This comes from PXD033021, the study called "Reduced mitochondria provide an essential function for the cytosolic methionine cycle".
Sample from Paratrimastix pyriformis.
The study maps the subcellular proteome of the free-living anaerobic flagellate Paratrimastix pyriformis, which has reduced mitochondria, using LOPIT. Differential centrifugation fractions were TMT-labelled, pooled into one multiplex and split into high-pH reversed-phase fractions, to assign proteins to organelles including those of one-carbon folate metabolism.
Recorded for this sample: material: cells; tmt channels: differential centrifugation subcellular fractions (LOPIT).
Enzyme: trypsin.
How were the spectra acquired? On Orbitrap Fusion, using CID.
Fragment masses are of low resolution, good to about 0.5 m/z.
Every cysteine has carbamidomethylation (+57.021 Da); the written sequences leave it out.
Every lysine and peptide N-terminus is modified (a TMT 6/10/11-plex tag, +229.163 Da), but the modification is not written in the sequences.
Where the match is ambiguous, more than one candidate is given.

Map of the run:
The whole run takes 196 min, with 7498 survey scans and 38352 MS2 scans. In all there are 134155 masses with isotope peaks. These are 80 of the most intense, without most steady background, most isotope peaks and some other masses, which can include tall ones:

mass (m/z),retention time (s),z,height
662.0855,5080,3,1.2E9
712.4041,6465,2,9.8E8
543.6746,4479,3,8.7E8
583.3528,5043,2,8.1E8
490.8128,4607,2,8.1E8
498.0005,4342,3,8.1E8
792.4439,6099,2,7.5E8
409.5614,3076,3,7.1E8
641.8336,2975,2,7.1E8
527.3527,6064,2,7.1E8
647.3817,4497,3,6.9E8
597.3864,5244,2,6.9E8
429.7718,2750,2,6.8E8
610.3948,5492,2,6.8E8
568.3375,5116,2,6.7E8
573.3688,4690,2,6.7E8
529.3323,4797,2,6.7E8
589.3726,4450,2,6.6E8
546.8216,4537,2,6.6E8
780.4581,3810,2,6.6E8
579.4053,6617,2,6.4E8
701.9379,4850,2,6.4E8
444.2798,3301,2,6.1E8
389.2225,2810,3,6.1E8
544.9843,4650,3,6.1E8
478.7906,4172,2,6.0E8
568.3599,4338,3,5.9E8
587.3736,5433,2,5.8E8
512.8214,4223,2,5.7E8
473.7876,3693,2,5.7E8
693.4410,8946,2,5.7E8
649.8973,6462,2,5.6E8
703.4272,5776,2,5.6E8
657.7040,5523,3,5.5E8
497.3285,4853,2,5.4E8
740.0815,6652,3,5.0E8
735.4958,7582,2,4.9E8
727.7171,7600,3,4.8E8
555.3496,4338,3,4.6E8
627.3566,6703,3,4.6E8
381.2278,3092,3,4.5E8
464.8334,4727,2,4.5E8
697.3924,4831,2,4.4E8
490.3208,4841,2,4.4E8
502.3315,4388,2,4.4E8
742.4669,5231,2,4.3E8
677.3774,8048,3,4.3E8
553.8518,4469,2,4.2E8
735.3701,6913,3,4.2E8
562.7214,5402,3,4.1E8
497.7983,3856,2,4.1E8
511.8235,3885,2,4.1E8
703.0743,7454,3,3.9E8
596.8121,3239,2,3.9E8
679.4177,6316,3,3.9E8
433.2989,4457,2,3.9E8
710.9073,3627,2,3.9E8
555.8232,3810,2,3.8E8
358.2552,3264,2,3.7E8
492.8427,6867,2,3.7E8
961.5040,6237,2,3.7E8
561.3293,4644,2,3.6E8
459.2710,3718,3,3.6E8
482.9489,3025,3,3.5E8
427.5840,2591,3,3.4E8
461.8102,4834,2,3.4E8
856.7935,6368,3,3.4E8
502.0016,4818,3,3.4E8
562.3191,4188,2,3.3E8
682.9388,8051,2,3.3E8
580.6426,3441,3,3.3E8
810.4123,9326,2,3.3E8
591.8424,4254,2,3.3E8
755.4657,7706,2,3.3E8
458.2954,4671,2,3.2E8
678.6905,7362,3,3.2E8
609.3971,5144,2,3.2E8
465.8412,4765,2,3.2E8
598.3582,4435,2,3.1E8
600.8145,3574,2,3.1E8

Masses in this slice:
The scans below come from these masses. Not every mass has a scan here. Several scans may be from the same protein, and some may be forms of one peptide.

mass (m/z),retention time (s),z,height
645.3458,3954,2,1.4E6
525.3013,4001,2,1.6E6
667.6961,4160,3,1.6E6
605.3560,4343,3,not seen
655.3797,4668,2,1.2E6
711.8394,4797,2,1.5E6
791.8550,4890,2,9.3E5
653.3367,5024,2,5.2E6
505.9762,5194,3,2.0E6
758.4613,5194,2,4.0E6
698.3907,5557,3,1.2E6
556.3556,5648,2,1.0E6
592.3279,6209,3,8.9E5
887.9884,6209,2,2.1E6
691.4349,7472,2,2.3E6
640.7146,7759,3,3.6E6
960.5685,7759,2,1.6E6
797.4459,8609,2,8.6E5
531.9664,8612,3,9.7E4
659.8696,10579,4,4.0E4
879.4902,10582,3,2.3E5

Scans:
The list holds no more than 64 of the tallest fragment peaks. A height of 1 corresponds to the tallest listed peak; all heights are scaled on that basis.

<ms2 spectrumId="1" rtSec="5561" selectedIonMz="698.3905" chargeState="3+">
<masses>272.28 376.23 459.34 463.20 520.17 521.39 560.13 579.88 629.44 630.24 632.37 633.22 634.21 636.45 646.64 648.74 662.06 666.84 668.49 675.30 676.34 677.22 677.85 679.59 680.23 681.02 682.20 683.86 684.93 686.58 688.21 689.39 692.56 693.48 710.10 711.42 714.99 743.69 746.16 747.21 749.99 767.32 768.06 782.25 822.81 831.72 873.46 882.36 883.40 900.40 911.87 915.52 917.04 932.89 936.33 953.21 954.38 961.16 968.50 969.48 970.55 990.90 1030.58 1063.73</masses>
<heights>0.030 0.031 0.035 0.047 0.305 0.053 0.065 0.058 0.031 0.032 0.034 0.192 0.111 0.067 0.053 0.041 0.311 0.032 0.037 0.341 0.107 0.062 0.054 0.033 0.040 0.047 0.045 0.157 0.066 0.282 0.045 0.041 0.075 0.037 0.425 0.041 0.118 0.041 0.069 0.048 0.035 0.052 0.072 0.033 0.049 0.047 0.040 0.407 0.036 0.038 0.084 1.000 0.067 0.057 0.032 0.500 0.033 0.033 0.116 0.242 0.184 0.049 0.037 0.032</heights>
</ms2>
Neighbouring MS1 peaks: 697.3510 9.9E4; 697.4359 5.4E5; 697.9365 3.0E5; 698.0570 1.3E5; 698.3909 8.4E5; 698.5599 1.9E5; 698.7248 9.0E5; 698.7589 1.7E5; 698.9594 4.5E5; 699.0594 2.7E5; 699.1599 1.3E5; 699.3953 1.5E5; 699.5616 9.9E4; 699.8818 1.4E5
Best candidate: TTQN[Deamidated]FLQLCQKPR
Chance of being right: 95%
Source protein: peptidylprolyl isomerase (PAPYR_6944, A0ABQ8UJG5)
Labelled peaks: 560.13 = b(3), 636.45 = y(8)++, 675.30 = b(4), 676.34 = b(4) isotope, 710.10 = y(9)++, 767.32 = y(10)++, 882.36 = y(12)++, 911.87 = b(11)++, 1030.58 = y(6)

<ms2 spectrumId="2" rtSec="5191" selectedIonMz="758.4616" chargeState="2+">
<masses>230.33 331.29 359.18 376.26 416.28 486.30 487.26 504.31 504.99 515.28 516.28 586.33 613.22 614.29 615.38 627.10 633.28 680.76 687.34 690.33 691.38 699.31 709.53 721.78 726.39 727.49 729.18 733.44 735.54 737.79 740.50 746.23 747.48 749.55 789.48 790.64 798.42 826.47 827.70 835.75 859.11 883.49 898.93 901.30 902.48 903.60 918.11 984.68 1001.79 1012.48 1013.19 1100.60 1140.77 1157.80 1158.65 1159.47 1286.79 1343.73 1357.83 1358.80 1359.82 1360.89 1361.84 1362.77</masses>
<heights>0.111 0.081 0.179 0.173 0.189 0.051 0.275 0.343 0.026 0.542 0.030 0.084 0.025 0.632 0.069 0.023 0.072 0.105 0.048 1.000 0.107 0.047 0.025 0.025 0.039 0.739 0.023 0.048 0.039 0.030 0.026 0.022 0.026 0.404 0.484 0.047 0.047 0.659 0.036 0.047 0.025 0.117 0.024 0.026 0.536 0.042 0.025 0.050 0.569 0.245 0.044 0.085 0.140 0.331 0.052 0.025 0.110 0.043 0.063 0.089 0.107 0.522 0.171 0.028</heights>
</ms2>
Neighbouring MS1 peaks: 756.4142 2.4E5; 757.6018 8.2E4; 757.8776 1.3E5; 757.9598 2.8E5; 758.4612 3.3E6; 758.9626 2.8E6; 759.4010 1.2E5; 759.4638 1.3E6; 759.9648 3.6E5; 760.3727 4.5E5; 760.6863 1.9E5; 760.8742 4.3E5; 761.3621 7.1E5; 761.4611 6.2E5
Best candidate: EGVVLVGEQK
Chance of being right: 99%
Source protein: Proteasome subunit alpha type (PAPYR_10613, A0ABQ8UAK2)
Labelled peaks: 331.29 = a(1), 359.18 = b(1), 376.26 = y(1), 416.28 = b(2), 486.30 = y(2)-H2O, 487.26 = a(3) or y(2)-NH3, 504.31 = y(2), 515.28 = b(3), 516.28 = b(3) isotope, 586.33 = a(4), 614.29 = b(4), 633.28 = y(3), 690.33 = y(4), 691.38 = y(4) isotope, 709.53 = b(5)-H2O, 727.49 = b(5), 749.55 = parent-H2O++, 789.48 = y(5), 790.64 = y(5) isotope, 798.42 = a(6), 826.47 = b(6), 883.49 = b(7), 902.48 = y(6), 903.60 = y(6) isotope, 1001.79 = y(7), 1012.48 = b(8), 1100.60 = y(8), 1140.77 = b(9), 1157.80 = y(9), 1158.65 = y(9) isotope

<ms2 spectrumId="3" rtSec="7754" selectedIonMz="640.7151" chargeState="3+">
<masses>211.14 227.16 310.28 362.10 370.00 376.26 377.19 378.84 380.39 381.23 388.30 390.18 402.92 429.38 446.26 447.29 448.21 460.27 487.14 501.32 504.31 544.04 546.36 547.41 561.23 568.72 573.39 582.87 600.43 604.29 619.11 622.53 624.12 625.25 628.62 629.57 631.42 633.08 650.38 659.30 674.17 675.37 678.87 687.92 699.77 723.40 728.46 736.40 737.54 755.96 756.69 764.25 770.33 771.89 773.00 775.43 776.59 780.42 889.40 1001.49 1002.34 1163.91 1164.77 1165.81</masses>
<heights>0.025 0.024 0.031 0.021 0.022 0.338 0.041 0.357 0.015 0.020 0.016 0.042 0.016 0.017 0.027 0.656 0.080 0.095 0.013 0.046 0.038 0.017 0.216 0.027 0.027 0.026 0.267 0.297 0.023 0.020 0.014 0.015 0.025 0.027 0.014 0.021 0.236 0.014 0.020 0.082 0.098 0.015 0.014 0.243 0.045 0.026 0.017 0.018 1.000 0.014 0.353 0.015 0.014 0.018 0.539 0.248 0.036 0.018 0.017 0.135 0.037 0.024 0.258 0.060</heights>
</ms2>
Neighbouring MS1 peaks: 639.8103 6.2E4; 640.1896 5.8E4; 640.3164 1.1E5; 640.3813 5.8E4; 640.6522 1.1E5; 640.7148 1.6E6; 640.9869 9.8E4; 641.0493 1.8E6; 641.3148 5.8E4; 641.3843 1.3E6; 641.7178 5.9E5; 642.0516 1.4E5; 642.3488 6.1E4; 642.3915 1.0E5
Best candidate: SMIITPEYPLVAK
Chance of being right: 99%
Source protein: Synapsin IIb (PAPYR_168, A0ABQ8UXV6)
Labelled peaks: 376.26 = y(1), 377.19 = y(1) isotope, 378.84 = y(5)++, 447.29 = y(2), 460.27 = y(6)++, 501.32 = b(7)++, 546.36 = y(3), 547.41 = y(3) isotope, 561.23 = b(3), 573.39 = y(8)++, 582.87 = b(8)++, 624.12 = y(9)++, 631.42 = b(9)++, 659.30 = y(4), 687.92 = b(10)++, 737.54 = b(11)++, 756.69 = y(5), 773.00 = b(12)++, 775.43 = b(5), 776.59 = b(5) isotope, 1001.49 = b(7), 1002.34 = b(7) isotope, 1164.77 = b(8), 1165.81 = b(8) isotope

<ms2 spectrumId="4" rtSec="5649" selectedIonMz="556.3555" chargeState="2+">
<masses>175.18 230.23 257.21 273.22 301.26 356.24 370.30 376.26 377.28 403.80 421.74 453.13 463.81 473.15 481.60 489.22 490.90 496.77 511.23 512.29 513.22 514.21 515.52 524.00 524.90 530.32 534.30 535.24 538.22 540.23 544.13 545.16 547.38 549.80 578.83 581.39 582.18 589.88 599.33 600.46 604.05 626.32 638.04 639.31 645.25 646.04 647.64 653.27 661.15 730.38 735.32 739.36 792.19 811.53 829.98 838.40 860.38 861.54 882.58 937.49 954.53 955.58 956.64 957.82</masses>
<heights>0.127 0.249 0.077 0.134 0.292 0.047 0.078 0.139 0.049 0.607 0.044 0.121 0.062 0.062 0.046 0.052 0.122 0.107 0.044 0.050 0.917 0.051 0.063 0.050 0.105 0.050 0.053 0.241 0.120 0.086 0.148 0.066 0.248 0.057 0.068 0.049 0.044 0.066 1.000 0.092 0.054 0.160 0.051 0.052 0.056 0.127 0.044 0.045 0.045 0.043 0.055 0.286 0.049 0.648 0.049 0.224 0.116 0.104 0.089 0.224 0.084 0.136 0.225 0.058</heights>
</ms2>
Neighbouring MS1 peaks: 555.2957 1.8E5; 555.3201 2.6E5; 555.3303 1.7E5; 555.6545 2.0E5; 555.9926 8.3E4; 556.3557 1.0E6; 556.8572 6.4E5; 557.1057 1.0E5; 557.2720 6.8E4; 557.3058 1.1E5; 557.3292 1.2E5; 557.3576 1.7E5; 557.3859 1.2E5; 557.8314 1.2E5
Best candidate: APDLIVVR
Chance of being right: 85%
Source protein: BRCT domain-containing protein (PAPYR_730, A0ABQ8UUB9)
Labelled peaks: 175.18 = y(1), 273.22 = a(1), 301.26 = b(1), 356.24 = y(3)-NH3, 370.30 = a(2), 513.22 = b(3), 514.21 = b(3) isotope, 547.38 = parent-H2O++, 581.39 = y(5)-H2O, 599.33 = y(5), 600.46 = y(5) isotope, 626.32 = b(4), 739.36 = b(5), 811.53 = y(7), 838.40 = b(6), 937.49 = b(7)

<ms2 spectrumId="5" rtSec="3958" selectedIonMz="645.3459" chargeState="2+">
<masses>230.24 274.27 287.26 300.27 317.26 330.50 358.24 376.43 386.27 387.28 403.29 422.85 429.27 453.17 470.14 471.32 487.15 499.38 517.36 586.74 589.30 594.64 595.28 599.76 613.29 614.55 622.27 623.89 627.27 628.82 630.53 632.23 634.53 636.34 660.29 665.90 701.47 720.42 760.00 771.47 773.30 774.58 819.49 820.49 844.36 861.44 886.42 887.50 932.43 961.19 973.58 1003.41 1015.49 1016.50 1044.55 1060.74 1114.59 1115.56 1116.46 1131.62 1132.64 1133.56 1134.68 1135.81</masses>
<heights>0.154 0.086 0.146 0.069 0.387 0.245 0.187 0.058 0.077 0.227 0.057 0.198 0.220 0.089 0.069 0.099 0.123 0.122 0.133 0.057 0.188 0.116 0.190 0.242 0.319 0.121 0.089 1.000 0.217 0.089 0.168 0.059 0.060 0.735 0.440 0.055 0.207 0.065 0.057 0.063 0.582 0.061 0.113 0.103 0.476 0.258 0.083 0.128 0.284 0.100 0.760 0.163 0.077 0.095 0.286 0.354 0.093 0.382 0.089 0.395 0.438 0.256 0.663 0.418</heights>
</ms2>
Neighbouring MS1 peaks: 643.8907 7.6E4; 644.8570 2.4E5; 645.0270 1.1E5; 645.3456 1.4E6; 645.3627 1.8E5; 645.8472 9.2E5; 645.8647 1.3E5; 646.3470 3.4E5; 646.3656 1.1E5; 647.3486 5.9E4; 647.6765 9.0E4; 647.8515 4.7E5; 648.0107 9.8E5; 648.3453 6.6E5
Best candidate: GAACALAEAAR
Chance of being right: 99%
Source protein: Uncharacterized protein (PAPYR_1559, A0ABQ8URX2)
Labelled peaks: 287.26 = b(1), 300.27 = y(3)-NH3, 317.26 = y(3), 358.24 = b(2), 429.27 = b(3), 517.36 = y(5), 589.30 = b(4), 613.29 = y(6)-NH3, 636.34 = parent-H2O++, 660.29 = b(5), 701.47 = y(7), 773.30 = b(6), 844.36 = b(7), 861.44 = y(8), 932.43 = y(9), 973.58 = b(8), 1003.41 = y(10), 1016.50 = a(9), 1044.55 = b(9), 1115.56 = b(10), 1116.46 = b(10) isotope

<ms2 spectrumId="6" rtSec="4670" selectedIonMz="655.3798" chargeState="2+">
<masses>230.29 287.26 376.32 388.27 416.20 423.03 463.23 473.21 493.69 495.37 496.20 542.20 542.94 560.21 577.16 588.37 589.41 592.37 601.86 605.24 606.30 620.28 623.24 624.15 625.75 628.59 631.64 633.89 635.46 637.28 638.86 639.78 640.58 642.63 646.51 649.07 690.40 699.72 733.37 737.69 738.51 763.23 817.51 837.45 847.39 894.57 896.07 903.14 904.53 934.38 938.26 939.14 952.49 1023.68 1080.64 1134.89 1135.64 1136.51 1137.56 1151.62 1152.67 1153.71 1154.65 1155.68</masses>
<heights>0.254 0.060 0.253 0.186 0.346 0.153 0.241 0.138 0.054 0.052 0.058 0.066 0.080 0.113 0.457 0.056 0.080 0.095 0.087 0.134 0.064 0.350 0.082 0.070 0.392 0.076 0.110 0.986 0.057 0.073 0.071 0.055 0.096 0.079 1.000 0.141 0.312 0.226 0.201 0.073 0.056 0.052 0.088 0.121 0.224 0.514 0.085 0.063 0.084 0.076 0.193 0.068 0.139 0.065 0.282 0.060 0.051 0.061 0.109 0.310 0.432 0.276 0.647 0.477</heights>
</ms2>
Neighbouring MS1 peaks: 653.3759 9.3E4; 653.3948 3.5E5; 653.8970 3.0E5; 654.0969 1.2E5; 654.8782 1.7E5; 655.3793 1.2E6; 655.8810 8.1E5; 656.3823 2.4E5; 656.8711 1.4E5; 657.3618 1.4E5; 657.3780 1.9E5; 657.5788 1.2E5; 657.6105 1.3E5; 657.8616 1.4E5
Best candidate: GEGFLNSK
Chance of being right: 99%
Source protein: peptidylprolyl isomerase (PAPYR_6944, A0ABQ8UJG5)
Labelled peaks: 287.26 = b(1), 376.32 = y(1), 388.27 = a(2), 416.20 = b(2), 463.23 = y(2), 473.21 = b(3), 560.21 = y(3)-NH3, 577.16 = y(3), 620.28 = b(4), 646.51 = parent-H2O++, 690.40 = y(4), 733.37 = b(5), 837.45 = y(5), 847.39 = b(6), 894.57 = y(6), 934.38 = b(7), 1023.68 = y(7)

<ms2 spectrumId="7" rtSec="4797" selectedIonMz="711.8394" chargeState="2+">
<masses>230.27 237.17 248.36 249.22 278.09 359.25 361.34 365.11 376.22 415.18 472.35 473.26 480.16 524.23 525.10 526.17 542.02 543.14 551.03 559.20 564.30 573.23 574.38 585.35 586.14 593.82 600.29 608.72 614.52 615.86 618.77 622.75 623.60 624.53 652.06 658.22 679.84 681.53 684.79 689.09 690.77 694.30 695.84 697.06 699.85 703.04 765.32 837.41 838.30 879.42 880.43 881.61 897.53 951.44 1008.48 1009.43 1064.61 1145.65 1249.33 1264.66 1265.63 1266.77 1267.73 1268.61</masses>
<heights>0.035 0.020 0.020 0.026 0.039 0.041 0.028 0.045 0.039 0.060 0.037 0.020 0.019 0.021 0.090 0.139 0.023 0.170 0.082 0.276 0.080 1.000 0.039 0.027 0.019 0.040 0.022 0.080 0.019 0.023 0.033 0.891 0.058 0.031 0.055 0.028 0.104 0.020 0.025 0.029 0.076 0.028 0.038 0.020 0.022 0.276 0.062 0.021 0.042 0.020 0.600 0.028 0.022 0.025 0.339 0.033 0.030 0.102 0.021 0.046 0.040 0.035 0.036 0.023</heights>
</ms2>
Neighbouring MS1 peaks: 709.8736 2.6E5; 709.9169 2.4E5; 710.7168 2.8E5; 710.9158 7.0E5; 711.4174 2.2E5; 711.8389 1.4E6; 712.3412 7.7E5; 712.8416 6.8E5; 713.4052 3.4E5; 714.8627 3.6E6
Best candidate: MYQIDQHVC
Chance of being right: 99%
Source protein: Proteasome subunit alpha type (PAPYR_10613, A0ABQ8UAK2)
Labelled peaks: 278.09 = y(2), 361.34 = b(1), 415.18 = y(3), 524.23 = b(2), 526.17 = y(4)-NH3, 543.14 = y(4), 564.30 = b(7)-H2O++, 573.23 = b(7)++, 622.75 = b(8)++, 658.22 = y(5), 703.04 = parent-H2O++, 765.32 = b(4), 880.43 = b(5), 881.61 = b(5) isotope, 1008.48 = b(6), 1009.43 = b(6) isotope, 1145.65 = b(7)

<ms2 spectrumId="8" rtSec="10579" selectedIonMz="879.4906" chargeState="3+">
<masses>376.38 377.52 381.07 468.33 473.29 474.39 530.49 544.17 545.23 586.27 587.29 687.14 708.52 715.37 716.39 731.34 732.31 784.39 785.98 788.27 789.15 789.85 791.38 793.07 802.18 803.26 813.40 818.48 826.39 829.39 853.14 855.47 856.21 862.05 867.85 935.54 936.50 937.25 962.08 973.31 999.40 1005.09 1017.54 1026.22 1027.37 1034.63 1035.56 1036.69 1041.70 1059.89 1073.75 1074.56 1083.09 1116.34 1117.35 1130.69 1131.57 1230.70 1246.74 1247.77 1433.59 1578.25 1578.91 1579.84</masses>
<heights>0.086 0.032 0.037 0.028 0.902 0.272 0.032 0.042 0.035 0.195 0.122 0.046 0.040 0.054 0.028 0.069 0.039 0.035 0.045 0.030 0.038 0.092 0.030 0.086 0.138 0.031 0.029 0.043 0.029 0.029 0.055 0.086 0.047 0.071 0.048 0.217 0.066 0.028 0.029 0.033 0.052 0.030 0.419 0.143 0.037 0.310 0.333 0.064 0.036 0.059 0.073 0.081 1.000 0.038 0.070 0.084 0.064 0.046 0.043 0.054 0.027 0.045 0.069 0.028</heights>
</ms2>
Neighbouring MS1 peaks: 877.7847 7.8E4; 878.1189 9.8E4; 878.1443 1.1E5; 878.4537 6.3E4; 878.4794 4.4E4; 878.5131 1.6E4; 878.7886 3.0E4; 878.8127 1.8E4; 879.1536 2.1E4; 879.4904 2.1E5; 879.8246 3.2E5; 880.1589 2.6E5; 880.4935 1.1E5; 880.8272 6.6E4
Best candidate: QFLLGFVPDPAYWGTEIPK
Chance of being right: 99%
Source protein: Uncharacterized protein (PAPYR_10519, A0ABQ8U5S0)
Labelled peaks: 376.38 = y(1), 473.29 = y(2), 474.39 = y(2) isotope, 586.27 = y(3), 715.37 = y(4), 716.39 = y(4) isotope, 731.34 = b(4), 732.31 = b(4) isotope, 789.85 = b(12)++, 793.07 = y(12)-H2O++, 802.18 = y(12)++, 855.47 = y(6)-H2O, 935.54 = b(6), 936.50 = b(6) isotope, 1026.22 = b(16)++, 1034.63 = b(7), 1246.74 = b(9)

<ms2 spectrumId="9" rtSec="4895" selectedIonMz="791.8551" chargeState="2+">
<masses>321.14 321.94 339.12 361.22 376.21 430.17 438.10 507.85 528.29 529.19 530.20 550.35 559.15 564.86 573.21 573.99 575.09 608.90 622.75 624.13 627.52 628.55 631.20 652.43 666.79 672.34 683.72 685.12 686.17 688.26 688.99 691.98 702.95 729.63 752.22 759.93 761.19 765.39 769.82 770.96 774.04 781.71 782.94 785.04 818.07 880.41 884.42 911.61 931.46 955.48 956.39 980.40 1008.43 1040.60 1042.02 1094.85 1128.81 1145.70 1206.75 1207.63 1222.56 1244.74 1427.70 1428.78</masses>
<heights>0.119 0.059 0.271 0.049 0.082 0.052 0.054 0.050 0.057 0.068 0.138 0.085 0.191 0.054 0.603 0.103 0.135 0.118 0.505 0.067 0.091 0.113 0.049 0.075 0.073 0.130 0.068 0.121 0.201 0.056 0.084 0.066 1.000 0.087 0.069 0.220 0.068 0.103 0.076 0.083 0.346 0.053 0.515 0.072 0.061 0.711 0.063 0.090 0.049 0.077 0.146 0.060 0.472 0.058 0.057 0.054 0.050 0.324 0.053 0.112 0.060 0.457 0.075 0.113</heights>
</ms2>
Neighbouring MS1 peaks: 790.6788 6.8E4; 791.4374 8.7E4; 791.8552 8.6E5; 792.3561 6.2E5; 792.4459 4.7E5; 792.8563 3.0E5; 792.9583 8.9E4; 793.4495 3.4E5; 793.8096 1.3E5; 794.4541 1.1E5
Against scan 7, this peptide measures about 160.03 Da heavier. The peaks in common include scan 7's b(1), b(4), b(5), b(6), b(7), b(7)++ and b(8)++. Moved by the same mass: scan 7's y(2) to 438.10 (y(3) here), y(3) to 575.09 (y(4) here), y(5) to 818.07 (y(6) here).
Best candidate: MYQIDQHVCC
Chance of being right: 99%
Source protein: Proteasome subunit alpha type (PAPYR_10613, A0ABQ8UAK2)
Labelled peaks: 321.14 = y(2)-H2O, 339.12 = y(2), 361.22 = b(1), 438.10 = y(3), 530.20 = y(8)++, 573.21 = b(7)++, 575.09 = y(4), 622.75 = b(8)++, 652.43 = b(3), 686.17 = y(5)-NH3, 702.95 = y(5) or b(9)++, 765.39 = b(4), 782.94 = parent-H2O++, 818.07 = y(6), 880.41 = b(5), 931.46 = y(7), 980.40 = a(6), 1008.43 = b(6), 1145.70 = b(7), 1222.56 = y(9), 1244.74 = b(8)

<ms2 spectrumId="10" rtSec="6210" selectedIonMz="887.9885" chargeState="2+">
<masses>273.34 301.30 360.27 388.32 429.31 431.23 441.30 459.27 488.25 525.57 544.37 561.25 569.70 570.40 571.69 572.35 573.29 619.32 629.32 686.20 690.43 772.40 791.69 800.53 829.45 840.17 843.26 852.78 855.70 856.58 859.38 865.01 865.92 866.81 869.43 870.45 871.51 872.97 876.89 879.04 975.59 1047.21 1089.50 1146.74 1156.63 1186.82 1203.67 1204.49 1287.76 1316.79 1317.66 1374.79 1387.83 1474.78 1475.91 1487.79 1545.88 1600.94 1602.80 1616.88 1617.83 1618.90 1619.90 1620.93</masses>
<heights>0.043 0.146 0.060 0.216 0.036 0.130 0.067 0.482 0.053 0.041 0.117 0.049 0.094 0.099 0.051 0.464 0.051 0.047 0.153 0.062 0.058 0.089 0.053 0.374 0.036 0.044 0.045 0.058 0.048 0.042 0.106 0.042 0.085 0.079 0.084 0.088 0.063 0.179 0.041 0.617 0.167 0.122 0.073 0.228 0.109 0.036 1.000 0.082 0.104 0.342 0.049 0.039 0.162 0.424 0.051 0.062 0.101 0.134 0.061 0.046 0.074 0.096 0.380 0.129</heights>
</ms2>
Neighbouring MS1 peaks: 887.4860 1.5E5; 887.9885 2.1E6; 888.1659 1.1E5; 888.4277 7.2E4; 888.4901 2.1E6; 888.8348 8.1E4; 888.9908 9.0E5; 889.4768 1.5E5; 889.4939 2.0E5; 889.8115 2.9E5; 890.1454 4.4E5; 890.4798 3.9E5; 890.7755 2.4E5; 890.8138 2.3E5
Best candidate: ASAIGGNSPTAMSLLR
Chance of being right: 99%
Source protein: Proteasome subunit alpha type (PAPYR_10613, A0ABQ8UAK2)
Labelled peaks: 273.34 = a(1), 301.30 = b(1), 360.27 = a(2), 388.32 = b(2), 431.23 = a(3), 441.30 = b(3)-H2O, 459.27 = b(3), 544.37 = a(4), 572.35 = b(4), 573.29 = b(4) isotope, 619.32 = y(5), 629.32 = b(5), 690.43 = y(6), 772.40 = a(7), 791.69 = y(7), 800.53 = b(7), 869.43 = b(8)-H2O, 870.45 = b(8)-NH3, 879.04 = parent-H2O++, 975.59 = y(9), 1089.50 = y(10), 1146.74 = y(11), 1156.63 = b(11), 1203.67 = y(12), 1204.49 = y(12) isotope, 1287.76 = b(12), 1316.79 = y(13), 1317.66 = y(13) isotope, 1374.79 = b(13), 1387.83 = y(14), 1474.78 = y(15), 1475.91 = y(15) isotope, 1487.79 = b(14), 1600.94 = b(15)

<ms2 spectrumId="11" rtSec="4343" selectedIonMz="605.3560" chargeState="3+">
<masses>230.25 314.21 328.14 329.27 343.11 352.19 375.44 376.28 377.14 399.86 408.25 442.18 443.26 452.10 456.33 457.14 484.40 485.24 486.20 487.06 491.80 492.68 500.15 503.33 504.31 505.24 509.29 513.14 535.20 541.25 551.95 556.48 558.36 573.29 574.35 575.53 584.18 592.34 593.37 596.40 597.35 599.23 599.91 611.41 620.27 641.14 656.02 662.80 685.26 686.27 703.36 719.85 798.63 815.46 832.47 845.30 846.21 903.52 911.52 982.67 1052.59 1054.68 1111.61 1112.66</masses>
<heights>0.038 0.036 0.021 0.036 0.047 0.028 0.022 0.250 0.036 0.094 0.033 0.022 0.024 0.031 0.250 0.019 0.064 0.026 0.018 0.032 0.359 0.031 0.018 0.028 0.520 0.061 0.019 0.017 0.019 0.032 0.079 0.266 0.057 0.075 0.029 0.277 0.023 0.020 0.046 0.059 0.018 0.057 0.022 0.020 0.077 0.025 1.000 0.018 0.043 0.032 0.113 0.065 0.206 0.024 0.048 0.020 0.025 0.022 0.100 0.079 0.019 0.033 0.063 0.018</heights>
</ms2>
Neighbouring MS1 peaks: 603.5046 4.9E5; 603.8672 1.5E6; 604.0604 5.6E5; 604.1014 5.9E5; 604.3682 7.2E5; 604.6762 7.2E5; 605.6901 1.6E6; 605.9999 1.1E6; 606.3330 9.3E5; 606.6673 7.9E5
Best candidate: QQQAILAEQAQK
Chance of being right: 99%
Source protein: DnaJ subfamily C member 2 (PAPYR_7162, A0ABQ8UIU4)
Labelled peaks: 352.19 = y(4)++, 376.28 = y(1), 377.14 = y(1) isotope, 399.86 = b(5)++, 456.33 = b(6)++, 491.80 = b(7)++, 504.31 = y(2), 505.24 = y(2) isotope, 556.48 = b(8)++ or y(8)-H2O++, 558.36 = y(3)-NH3, 575.53 = y(3), 596.40 = b(3)-H2O, 656.02 = b(10)++, 703.36 = y(4), 798.63 = b(5), 815.46 = y(5)-NH3, 832.47 = y(5), 903.52 = y(6), 911.52 = b(6), 982.67 = b(7), 1111.61 = b(8), 1112.66 = b(8) isotope

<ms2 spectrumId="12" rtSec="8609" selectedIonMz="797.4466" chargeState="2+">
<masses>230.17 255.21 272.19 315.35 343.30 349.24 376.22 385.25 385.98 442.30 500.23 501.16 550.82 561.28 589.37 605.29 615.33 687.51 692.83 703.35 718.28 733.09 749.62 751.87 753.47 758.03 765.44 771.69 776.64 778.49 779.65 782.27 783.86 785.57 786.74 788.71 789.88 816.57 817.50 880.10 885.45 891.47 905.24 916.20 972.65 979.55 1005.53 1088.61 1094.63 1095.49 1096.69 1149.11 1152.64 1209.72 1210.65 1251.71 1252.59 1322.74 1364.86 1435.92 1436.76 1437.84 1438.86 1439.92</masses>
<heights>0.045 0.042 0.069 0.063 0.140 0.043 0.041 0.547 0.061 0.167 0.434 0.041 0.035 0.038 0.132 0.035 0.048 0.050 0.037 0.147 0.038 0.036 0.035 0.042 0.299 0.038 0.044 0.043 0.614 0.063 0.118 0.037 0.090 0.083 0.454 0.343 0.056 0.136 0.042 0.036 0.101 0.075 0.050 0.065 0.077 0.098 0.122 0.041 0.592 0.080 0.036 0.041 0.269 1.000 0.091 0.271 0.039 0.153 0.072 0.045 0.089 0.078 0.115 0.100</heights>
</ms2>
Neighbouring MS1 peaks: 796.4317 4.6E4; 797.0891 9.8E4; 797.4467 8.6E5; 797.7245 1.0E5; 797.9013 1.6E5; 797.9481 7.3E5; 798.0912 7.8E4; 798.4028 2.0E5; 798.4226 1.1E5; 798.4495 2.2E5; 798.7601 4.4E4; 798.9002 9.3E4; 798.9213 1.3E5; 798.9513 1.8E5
Best candidate: LVFNLYDDLPR
Chance of being right: 99%
Source protein: peptidylprolyl isomerase (PAPYR_6944, A0ABQ8UJG5)
Labelled peaks: 255.21 = y(2)-NH3, 272.19 = y(2), 315.35 = a(1), 343.30 = b(1), 385.25 = y(3), 442.30 = b(2), 500.23 = y(4), 501.16 = y(4) isotope, 589.37 = b(3), 615.33 = y(5), 703.35 = b(4), 778.49 = y(6), 788.71 = parent-H2O++, 816.57 = b(5), 817.50 = b(5) isotope, 891.47 = y(7), 979.55 = b(6), 1005.53 = y(8), 1094.63 = b(7), 1095.49 = b(7) isotope, 1152.64 = y(9), 1209.72 = b(8), 1210.65 = b(8) isotope, 1251.71 = y(10), 1252.59 = y(10) isotope, 1322.74 = b(9)

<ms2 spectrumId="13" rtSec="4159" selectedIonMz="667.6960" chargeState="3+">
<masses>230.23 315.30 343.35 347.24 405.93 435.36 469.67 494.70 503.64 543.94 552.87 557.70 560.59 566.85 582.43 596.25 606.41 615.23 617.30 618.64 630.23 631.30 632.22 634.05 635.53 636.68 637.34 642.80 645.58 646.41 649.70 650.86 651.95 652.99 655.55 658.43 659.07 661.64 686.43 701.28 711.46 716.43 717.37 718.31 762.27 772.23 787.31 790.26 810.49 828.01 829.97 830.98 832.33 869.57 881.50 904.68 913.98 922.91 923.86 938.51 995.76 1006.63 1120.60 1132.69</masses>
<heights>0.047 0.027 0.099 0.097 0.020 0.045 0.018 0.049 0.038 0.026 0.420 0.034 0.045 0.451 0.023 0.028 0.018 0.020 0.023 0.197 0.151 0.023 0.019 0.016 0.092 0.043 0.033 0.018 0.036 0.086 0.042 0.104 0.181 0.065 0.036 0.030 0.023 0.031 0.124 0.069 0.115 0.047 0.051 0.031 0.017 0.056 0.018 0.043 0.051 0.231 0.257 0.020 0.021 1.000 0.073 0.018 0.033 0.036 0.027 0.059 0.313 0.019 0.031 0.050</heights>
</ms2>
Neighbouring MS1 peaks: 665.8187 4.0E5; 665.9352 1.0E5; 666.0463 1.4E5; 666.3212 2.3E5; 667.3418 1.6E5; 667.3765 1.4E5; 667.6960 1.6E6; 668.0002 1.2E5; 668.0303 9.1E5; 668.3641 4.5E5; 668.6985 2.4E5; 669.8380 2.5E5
Best candidate: IPAAEVAGGHPAAPADTAR
Chance of being right: 99%
Source protein: BRCT domain-containing protein (PAPYR_730, A0ABQ8UUB9)
Labelled peaks: 315.30 = a(1), 343.35 = b(1), 347.24 = y(3), 435.36 = y(9)++, 566.85 = b(10)++, 582.43 = b(4), 596.25 = y(13)++, 630.23 = y(6), 631.30 = y(6) isotope, 650.86 = b(12)++, 686.43 = b(13)++, 701.28 = y(7), 711.46 = b(5), 810.49 = b(6), 828.01 = b(16)++, 829.97 = y(18)++, 869.57 = y(9), 881.50 = b(7), 913.98 = b(18)++, 938.51 = b(8), 995.76 = b(9), 1006.63 = y(10), 1120.60 = y(12), 1132.69 = b(10)

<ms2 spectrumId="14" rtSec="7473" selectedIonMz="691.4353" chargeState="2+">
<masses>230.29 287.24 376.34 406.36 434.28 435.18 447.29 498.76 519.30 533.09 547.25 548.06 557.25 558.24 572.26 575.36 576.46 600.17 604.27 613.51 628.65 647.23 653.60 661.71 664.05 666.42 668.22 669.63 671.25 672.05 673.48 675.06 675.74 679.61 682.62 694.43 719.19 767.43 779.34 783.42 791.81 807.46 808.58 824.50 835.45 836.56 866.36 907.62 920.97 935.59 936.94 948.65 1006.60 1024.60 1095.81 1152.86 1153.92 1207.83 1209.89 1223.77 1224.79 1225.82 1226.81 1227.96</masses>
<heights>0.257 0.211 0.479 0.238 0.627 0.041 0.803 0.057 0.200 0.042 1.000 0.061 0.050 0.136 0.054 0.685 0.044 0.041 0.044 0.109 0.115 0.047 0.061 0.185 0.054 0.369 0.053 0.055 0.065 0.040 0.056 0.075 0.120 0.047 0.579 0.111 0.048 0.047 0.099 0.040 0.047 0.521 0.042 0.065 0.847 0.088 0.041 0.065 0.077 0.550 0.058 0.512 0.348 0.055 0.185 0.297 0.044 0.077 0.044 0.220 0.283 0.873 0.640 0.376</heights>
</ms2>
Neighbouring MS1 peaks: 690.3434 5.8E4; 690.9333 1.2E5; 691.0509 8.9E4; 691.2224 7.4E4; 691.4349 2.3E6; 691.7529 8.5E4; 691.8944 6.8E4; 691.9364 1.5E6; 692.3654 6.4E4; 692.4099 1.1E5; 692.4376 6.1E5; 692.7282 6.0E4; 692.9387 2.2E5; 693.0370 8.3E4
Best candidate: GFLFLQAK
Chance of being right: 99%
Source protein: Uncharacterized protein (PAPYR_10519, A0ABQ8U5S0)
Labelled peaks: 287.24 = b(1), 376.34 = y(1), 406.36 = a(2), 434.28 = b(2), 435.18 = b(2) isotope, 447.29 = y(2), 519.30 = a(3), 547.25 = b(3), 548.06 = b(3) isotope, 575.36 = y(3), 576.46 = y(3) isotope, 682.62 = parent-H2O++, 694.43 = b(4), 807.46 = b(5), 808.58 = b(5) isotope, 835.45 = y(5), 836.56 = y(5) isotope, 907.62 = a(6), 935.59 = b(6), 948.65 = y(6), 1006.60 = b(7), 1095.81 = y(7)

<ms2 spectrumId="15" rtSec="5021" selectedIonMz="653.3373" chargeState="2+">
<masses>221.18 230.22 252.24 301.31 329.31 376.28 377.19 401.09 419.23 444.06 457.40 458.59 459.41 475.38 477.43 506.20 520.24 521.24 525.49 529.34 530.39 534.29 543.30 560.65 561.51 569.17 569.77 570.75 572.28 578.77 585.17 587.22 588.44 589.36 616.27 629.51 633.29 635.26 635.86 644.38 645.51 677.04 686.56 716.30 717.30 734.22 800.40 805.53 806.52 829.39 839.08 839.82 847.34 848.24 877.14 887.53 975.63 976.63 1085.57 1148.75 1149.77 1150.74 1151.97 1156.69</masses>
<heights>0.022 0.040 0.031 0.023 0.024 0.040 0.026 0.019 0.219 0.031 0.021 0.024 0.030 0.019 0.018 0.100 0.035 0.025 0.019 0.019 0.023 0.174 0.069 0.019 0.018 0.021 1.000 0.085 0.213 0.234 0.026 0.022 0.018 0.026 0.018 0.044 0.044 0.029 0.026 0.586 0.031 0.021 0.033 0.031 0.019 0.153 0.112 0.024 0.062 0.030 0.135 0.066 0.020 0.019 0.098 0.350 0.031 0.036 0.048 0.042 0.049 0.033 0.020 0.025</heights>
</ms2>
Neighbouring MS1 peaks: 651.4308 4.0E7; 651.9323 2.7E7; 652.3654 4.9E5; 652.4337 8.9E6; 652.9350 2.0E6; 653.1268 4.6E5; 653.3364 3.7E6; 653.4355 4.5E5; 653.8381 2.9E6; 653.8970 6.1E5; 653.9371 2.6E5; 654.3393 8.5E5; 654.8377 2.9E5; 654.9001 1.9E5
Compared with scan 10, this peptide measures about 469.30 Da lighter. Recurring here: scan 10's b(1), b(3), b(4), b(5), b(7) and b(11). Shifted by that mass: that scan's y(6) to 221.18 (y(2) here), y(9) to 506.20 (y(5) here), y(12) to 734.22 (y(8) here).
Best candidate: ASAIGGNSPTAM
Chance of being right: 99%
Source protein: Proteasome subunit alpha type (PAPYR_10613, A0ABQ8UAK2)
Labelled peaks: 221.18 = y(2), 301.31 = b(1), 419.23 = y(4), 459.41 = b(3), 506.20 = y(5), 572.28 = b(4), 629.51 = b(5), 644.38 = parent-H2O++, 686.56 = b(6), 716.30 = y(8)-H2O, 734.22 = y(8), 800.40 = b(7), 829.39 = y(9)-H2O, 887.53 = b(8), 1085.57 = b(10), 1156.69 = b(11)

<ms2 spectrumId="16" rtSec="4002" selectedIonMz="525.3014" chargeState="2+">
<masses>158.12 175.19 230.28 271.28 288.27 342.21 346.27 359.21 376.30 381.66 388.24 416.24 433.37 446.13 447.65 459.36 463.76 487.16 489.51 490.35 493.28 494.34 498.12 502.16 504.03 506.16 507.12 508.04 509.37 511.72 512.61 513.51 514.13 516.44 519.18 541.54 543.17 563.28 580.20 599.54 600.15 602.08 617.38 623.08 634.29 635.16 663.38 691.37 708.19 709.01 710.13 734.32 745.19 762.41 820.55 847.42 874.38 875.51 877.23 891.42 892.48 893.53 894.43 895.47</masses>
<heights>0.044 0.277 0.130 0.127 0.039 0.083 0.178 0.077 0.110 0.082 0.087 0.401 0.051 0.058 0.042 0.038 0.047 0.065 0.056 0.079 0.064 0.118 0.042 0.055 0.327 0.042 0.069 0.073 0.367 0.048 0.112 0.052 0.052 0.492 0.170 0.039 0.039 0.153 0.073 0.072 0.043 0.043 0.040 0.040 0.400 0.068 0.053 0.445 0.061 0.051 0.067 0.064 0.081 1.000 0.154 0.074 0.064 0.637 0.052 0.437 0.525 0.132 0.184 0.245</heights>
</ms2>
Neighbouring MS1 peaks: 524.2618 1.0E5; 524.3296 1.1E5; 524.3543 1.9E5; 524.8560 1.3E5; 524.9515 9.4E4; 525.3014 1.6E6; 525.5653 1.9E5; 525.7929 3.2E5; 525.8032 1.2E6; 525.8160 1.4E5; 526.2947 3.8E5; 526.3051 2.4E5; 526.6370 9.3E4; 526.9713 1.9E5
Best candidate: GEFQALR
Chance of being right: 80%
Source protein: VASt domain-containing protein (PAPYR_5228, A0ABQ8UN80), if the peptide is right
Labelled peaks: 158.12 = y(1)-NH3, 175.19 = y(1), 271.28 = y(2)-NH3, 288.27 = y(2), 342.21 = y(3)-NH3, 359.21 = y(3), 388.24 = a(2), 416.24 = b(2), 516.44 = parent-H2O++, 563.28 = b(3), 617.38 = y(5)-NH3, 634.29 = y(5), 635.16 = y(5) isotope, 663.38 = a(4), 691.37 = b(4), 762.41 = b(5), 875.51 = b(6)

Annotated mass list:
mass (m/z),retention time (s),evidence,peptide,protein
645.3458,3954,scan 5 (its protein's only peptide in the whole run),GAACALAEAAR,Uncharacterized protein (A0ABQ8URX2) (rests on one peptide)
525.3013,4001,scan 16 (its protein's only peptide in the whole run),GEFQALR (uncertain),"VASt domain-containing protein (A0ABQ8UN80), if the peptide is right (rests on one peptide)"
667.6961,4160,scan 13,IPAAEVAGGHPAAPADTAR,BRCT domain-containing protein (A0ABQ8UUB9)
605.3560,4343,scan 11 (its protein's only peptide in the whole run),QQQAILAEQAQK,DnaJ subfamily C member 2 (A0ABQ8UIU4) (rests on one peptide)
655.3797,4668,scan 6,GEGFLNSK,peptidylprolyl isomerase (A0ABQ8UJG5)
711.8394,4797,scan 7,MYQIDQHVC,Proteasome subunit alpha type (A0ABQ8UAK2)
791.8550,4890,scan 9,MYQIDQHVCC,Proteasome subunit alpha type (A0ABQ8UAK2)
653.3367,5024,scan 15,ASAIGGNSPTAM,Proteasome subunit alpha type (A0ABQ8UAK2)
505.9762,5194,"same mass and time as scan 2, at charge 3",EGVVLVGEQK,Proteasome subunit alpha type (A0ABQ8UAK2)
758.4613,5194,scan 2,EGVVLVGEQK,Proteasome subunit alpha type (A0ABQ8UAK2)
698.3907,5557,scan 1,TTQN[Deamidated]FLQLCQKPR,peptidylprolyl isomerase (A0ABQ8UJG5)
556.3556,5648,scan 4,APDLIVVR,BRCT domain-containing protein (A0ABQ8UUB9)
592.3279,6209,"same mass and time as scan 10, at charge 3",ASAIGGNSPTAMSLLR,Proteasome subunit alpha type (A0ABQ8UAK2)
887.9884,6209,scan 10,ASAIGGNSPTAMSLLR,Proteasome subunit alpha type (A0ABQ8UAK2)
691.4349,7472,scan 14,GFLFLQAK,Uncharacterized protein (A0ABQ8U5S0)
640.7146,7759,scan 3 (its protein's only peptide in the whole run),SMIITPEYPLVAK,Synapsin IIb (A0ABQ8UXV6) (rests on one peptide)
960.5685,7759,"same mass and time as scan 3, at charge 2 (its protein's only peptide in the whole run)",SMIITPEYPLVAK,Synapsin IIb (A0ABQ8UXV6) (rests on one peptide)
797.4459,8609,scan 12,LVFNLYDDLPR,peptidylprolyl isomerase (A0ABQ8UJG5)
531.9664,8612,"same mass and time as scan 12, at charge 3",LVFNLYDDLPR,peptidylprolyl isomerase (A0ABQ8UJG5)
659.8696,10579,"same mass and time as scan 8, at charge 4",QFLLGFVPDPAYWGTEIPK,Uncharacterized protein (A0ABQ8U5S0)
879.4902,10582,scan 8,QFLLGFVPDPAYWGTEIPK,Uncharacterized protein (A0ABQ8U5S0)

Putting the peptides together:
- Scans 1, 6 and 12: 3 peptides of peptidylprolyl isomerase (PAPYR_6944, A0ABQ8UJG5). These scans cover residues 28-59 of its 489 residues.
- Scans 2, 7, 9, 10 and 15: 5 peptides of Proteasome subunit alpha type (PAPYR_10613, A0ABQ8UAK2). These scans cover residues 41-50, 64-73 and 160-175 of its 223 residues.
- Scans 4 and 13: 2 peptides of BRCT domain-containing protein (PAPYR_730, A0ABQ8UUB9). These scans cover residues 357-375 and 808-815 of its 1895 residues.
- Scans 8 and 14: 2 peptides of Uncharacterized protein (PAPYR_10519, A0ABQ8U5S0). These scans cover residues 354-372 and 597-604 of its 740 residues.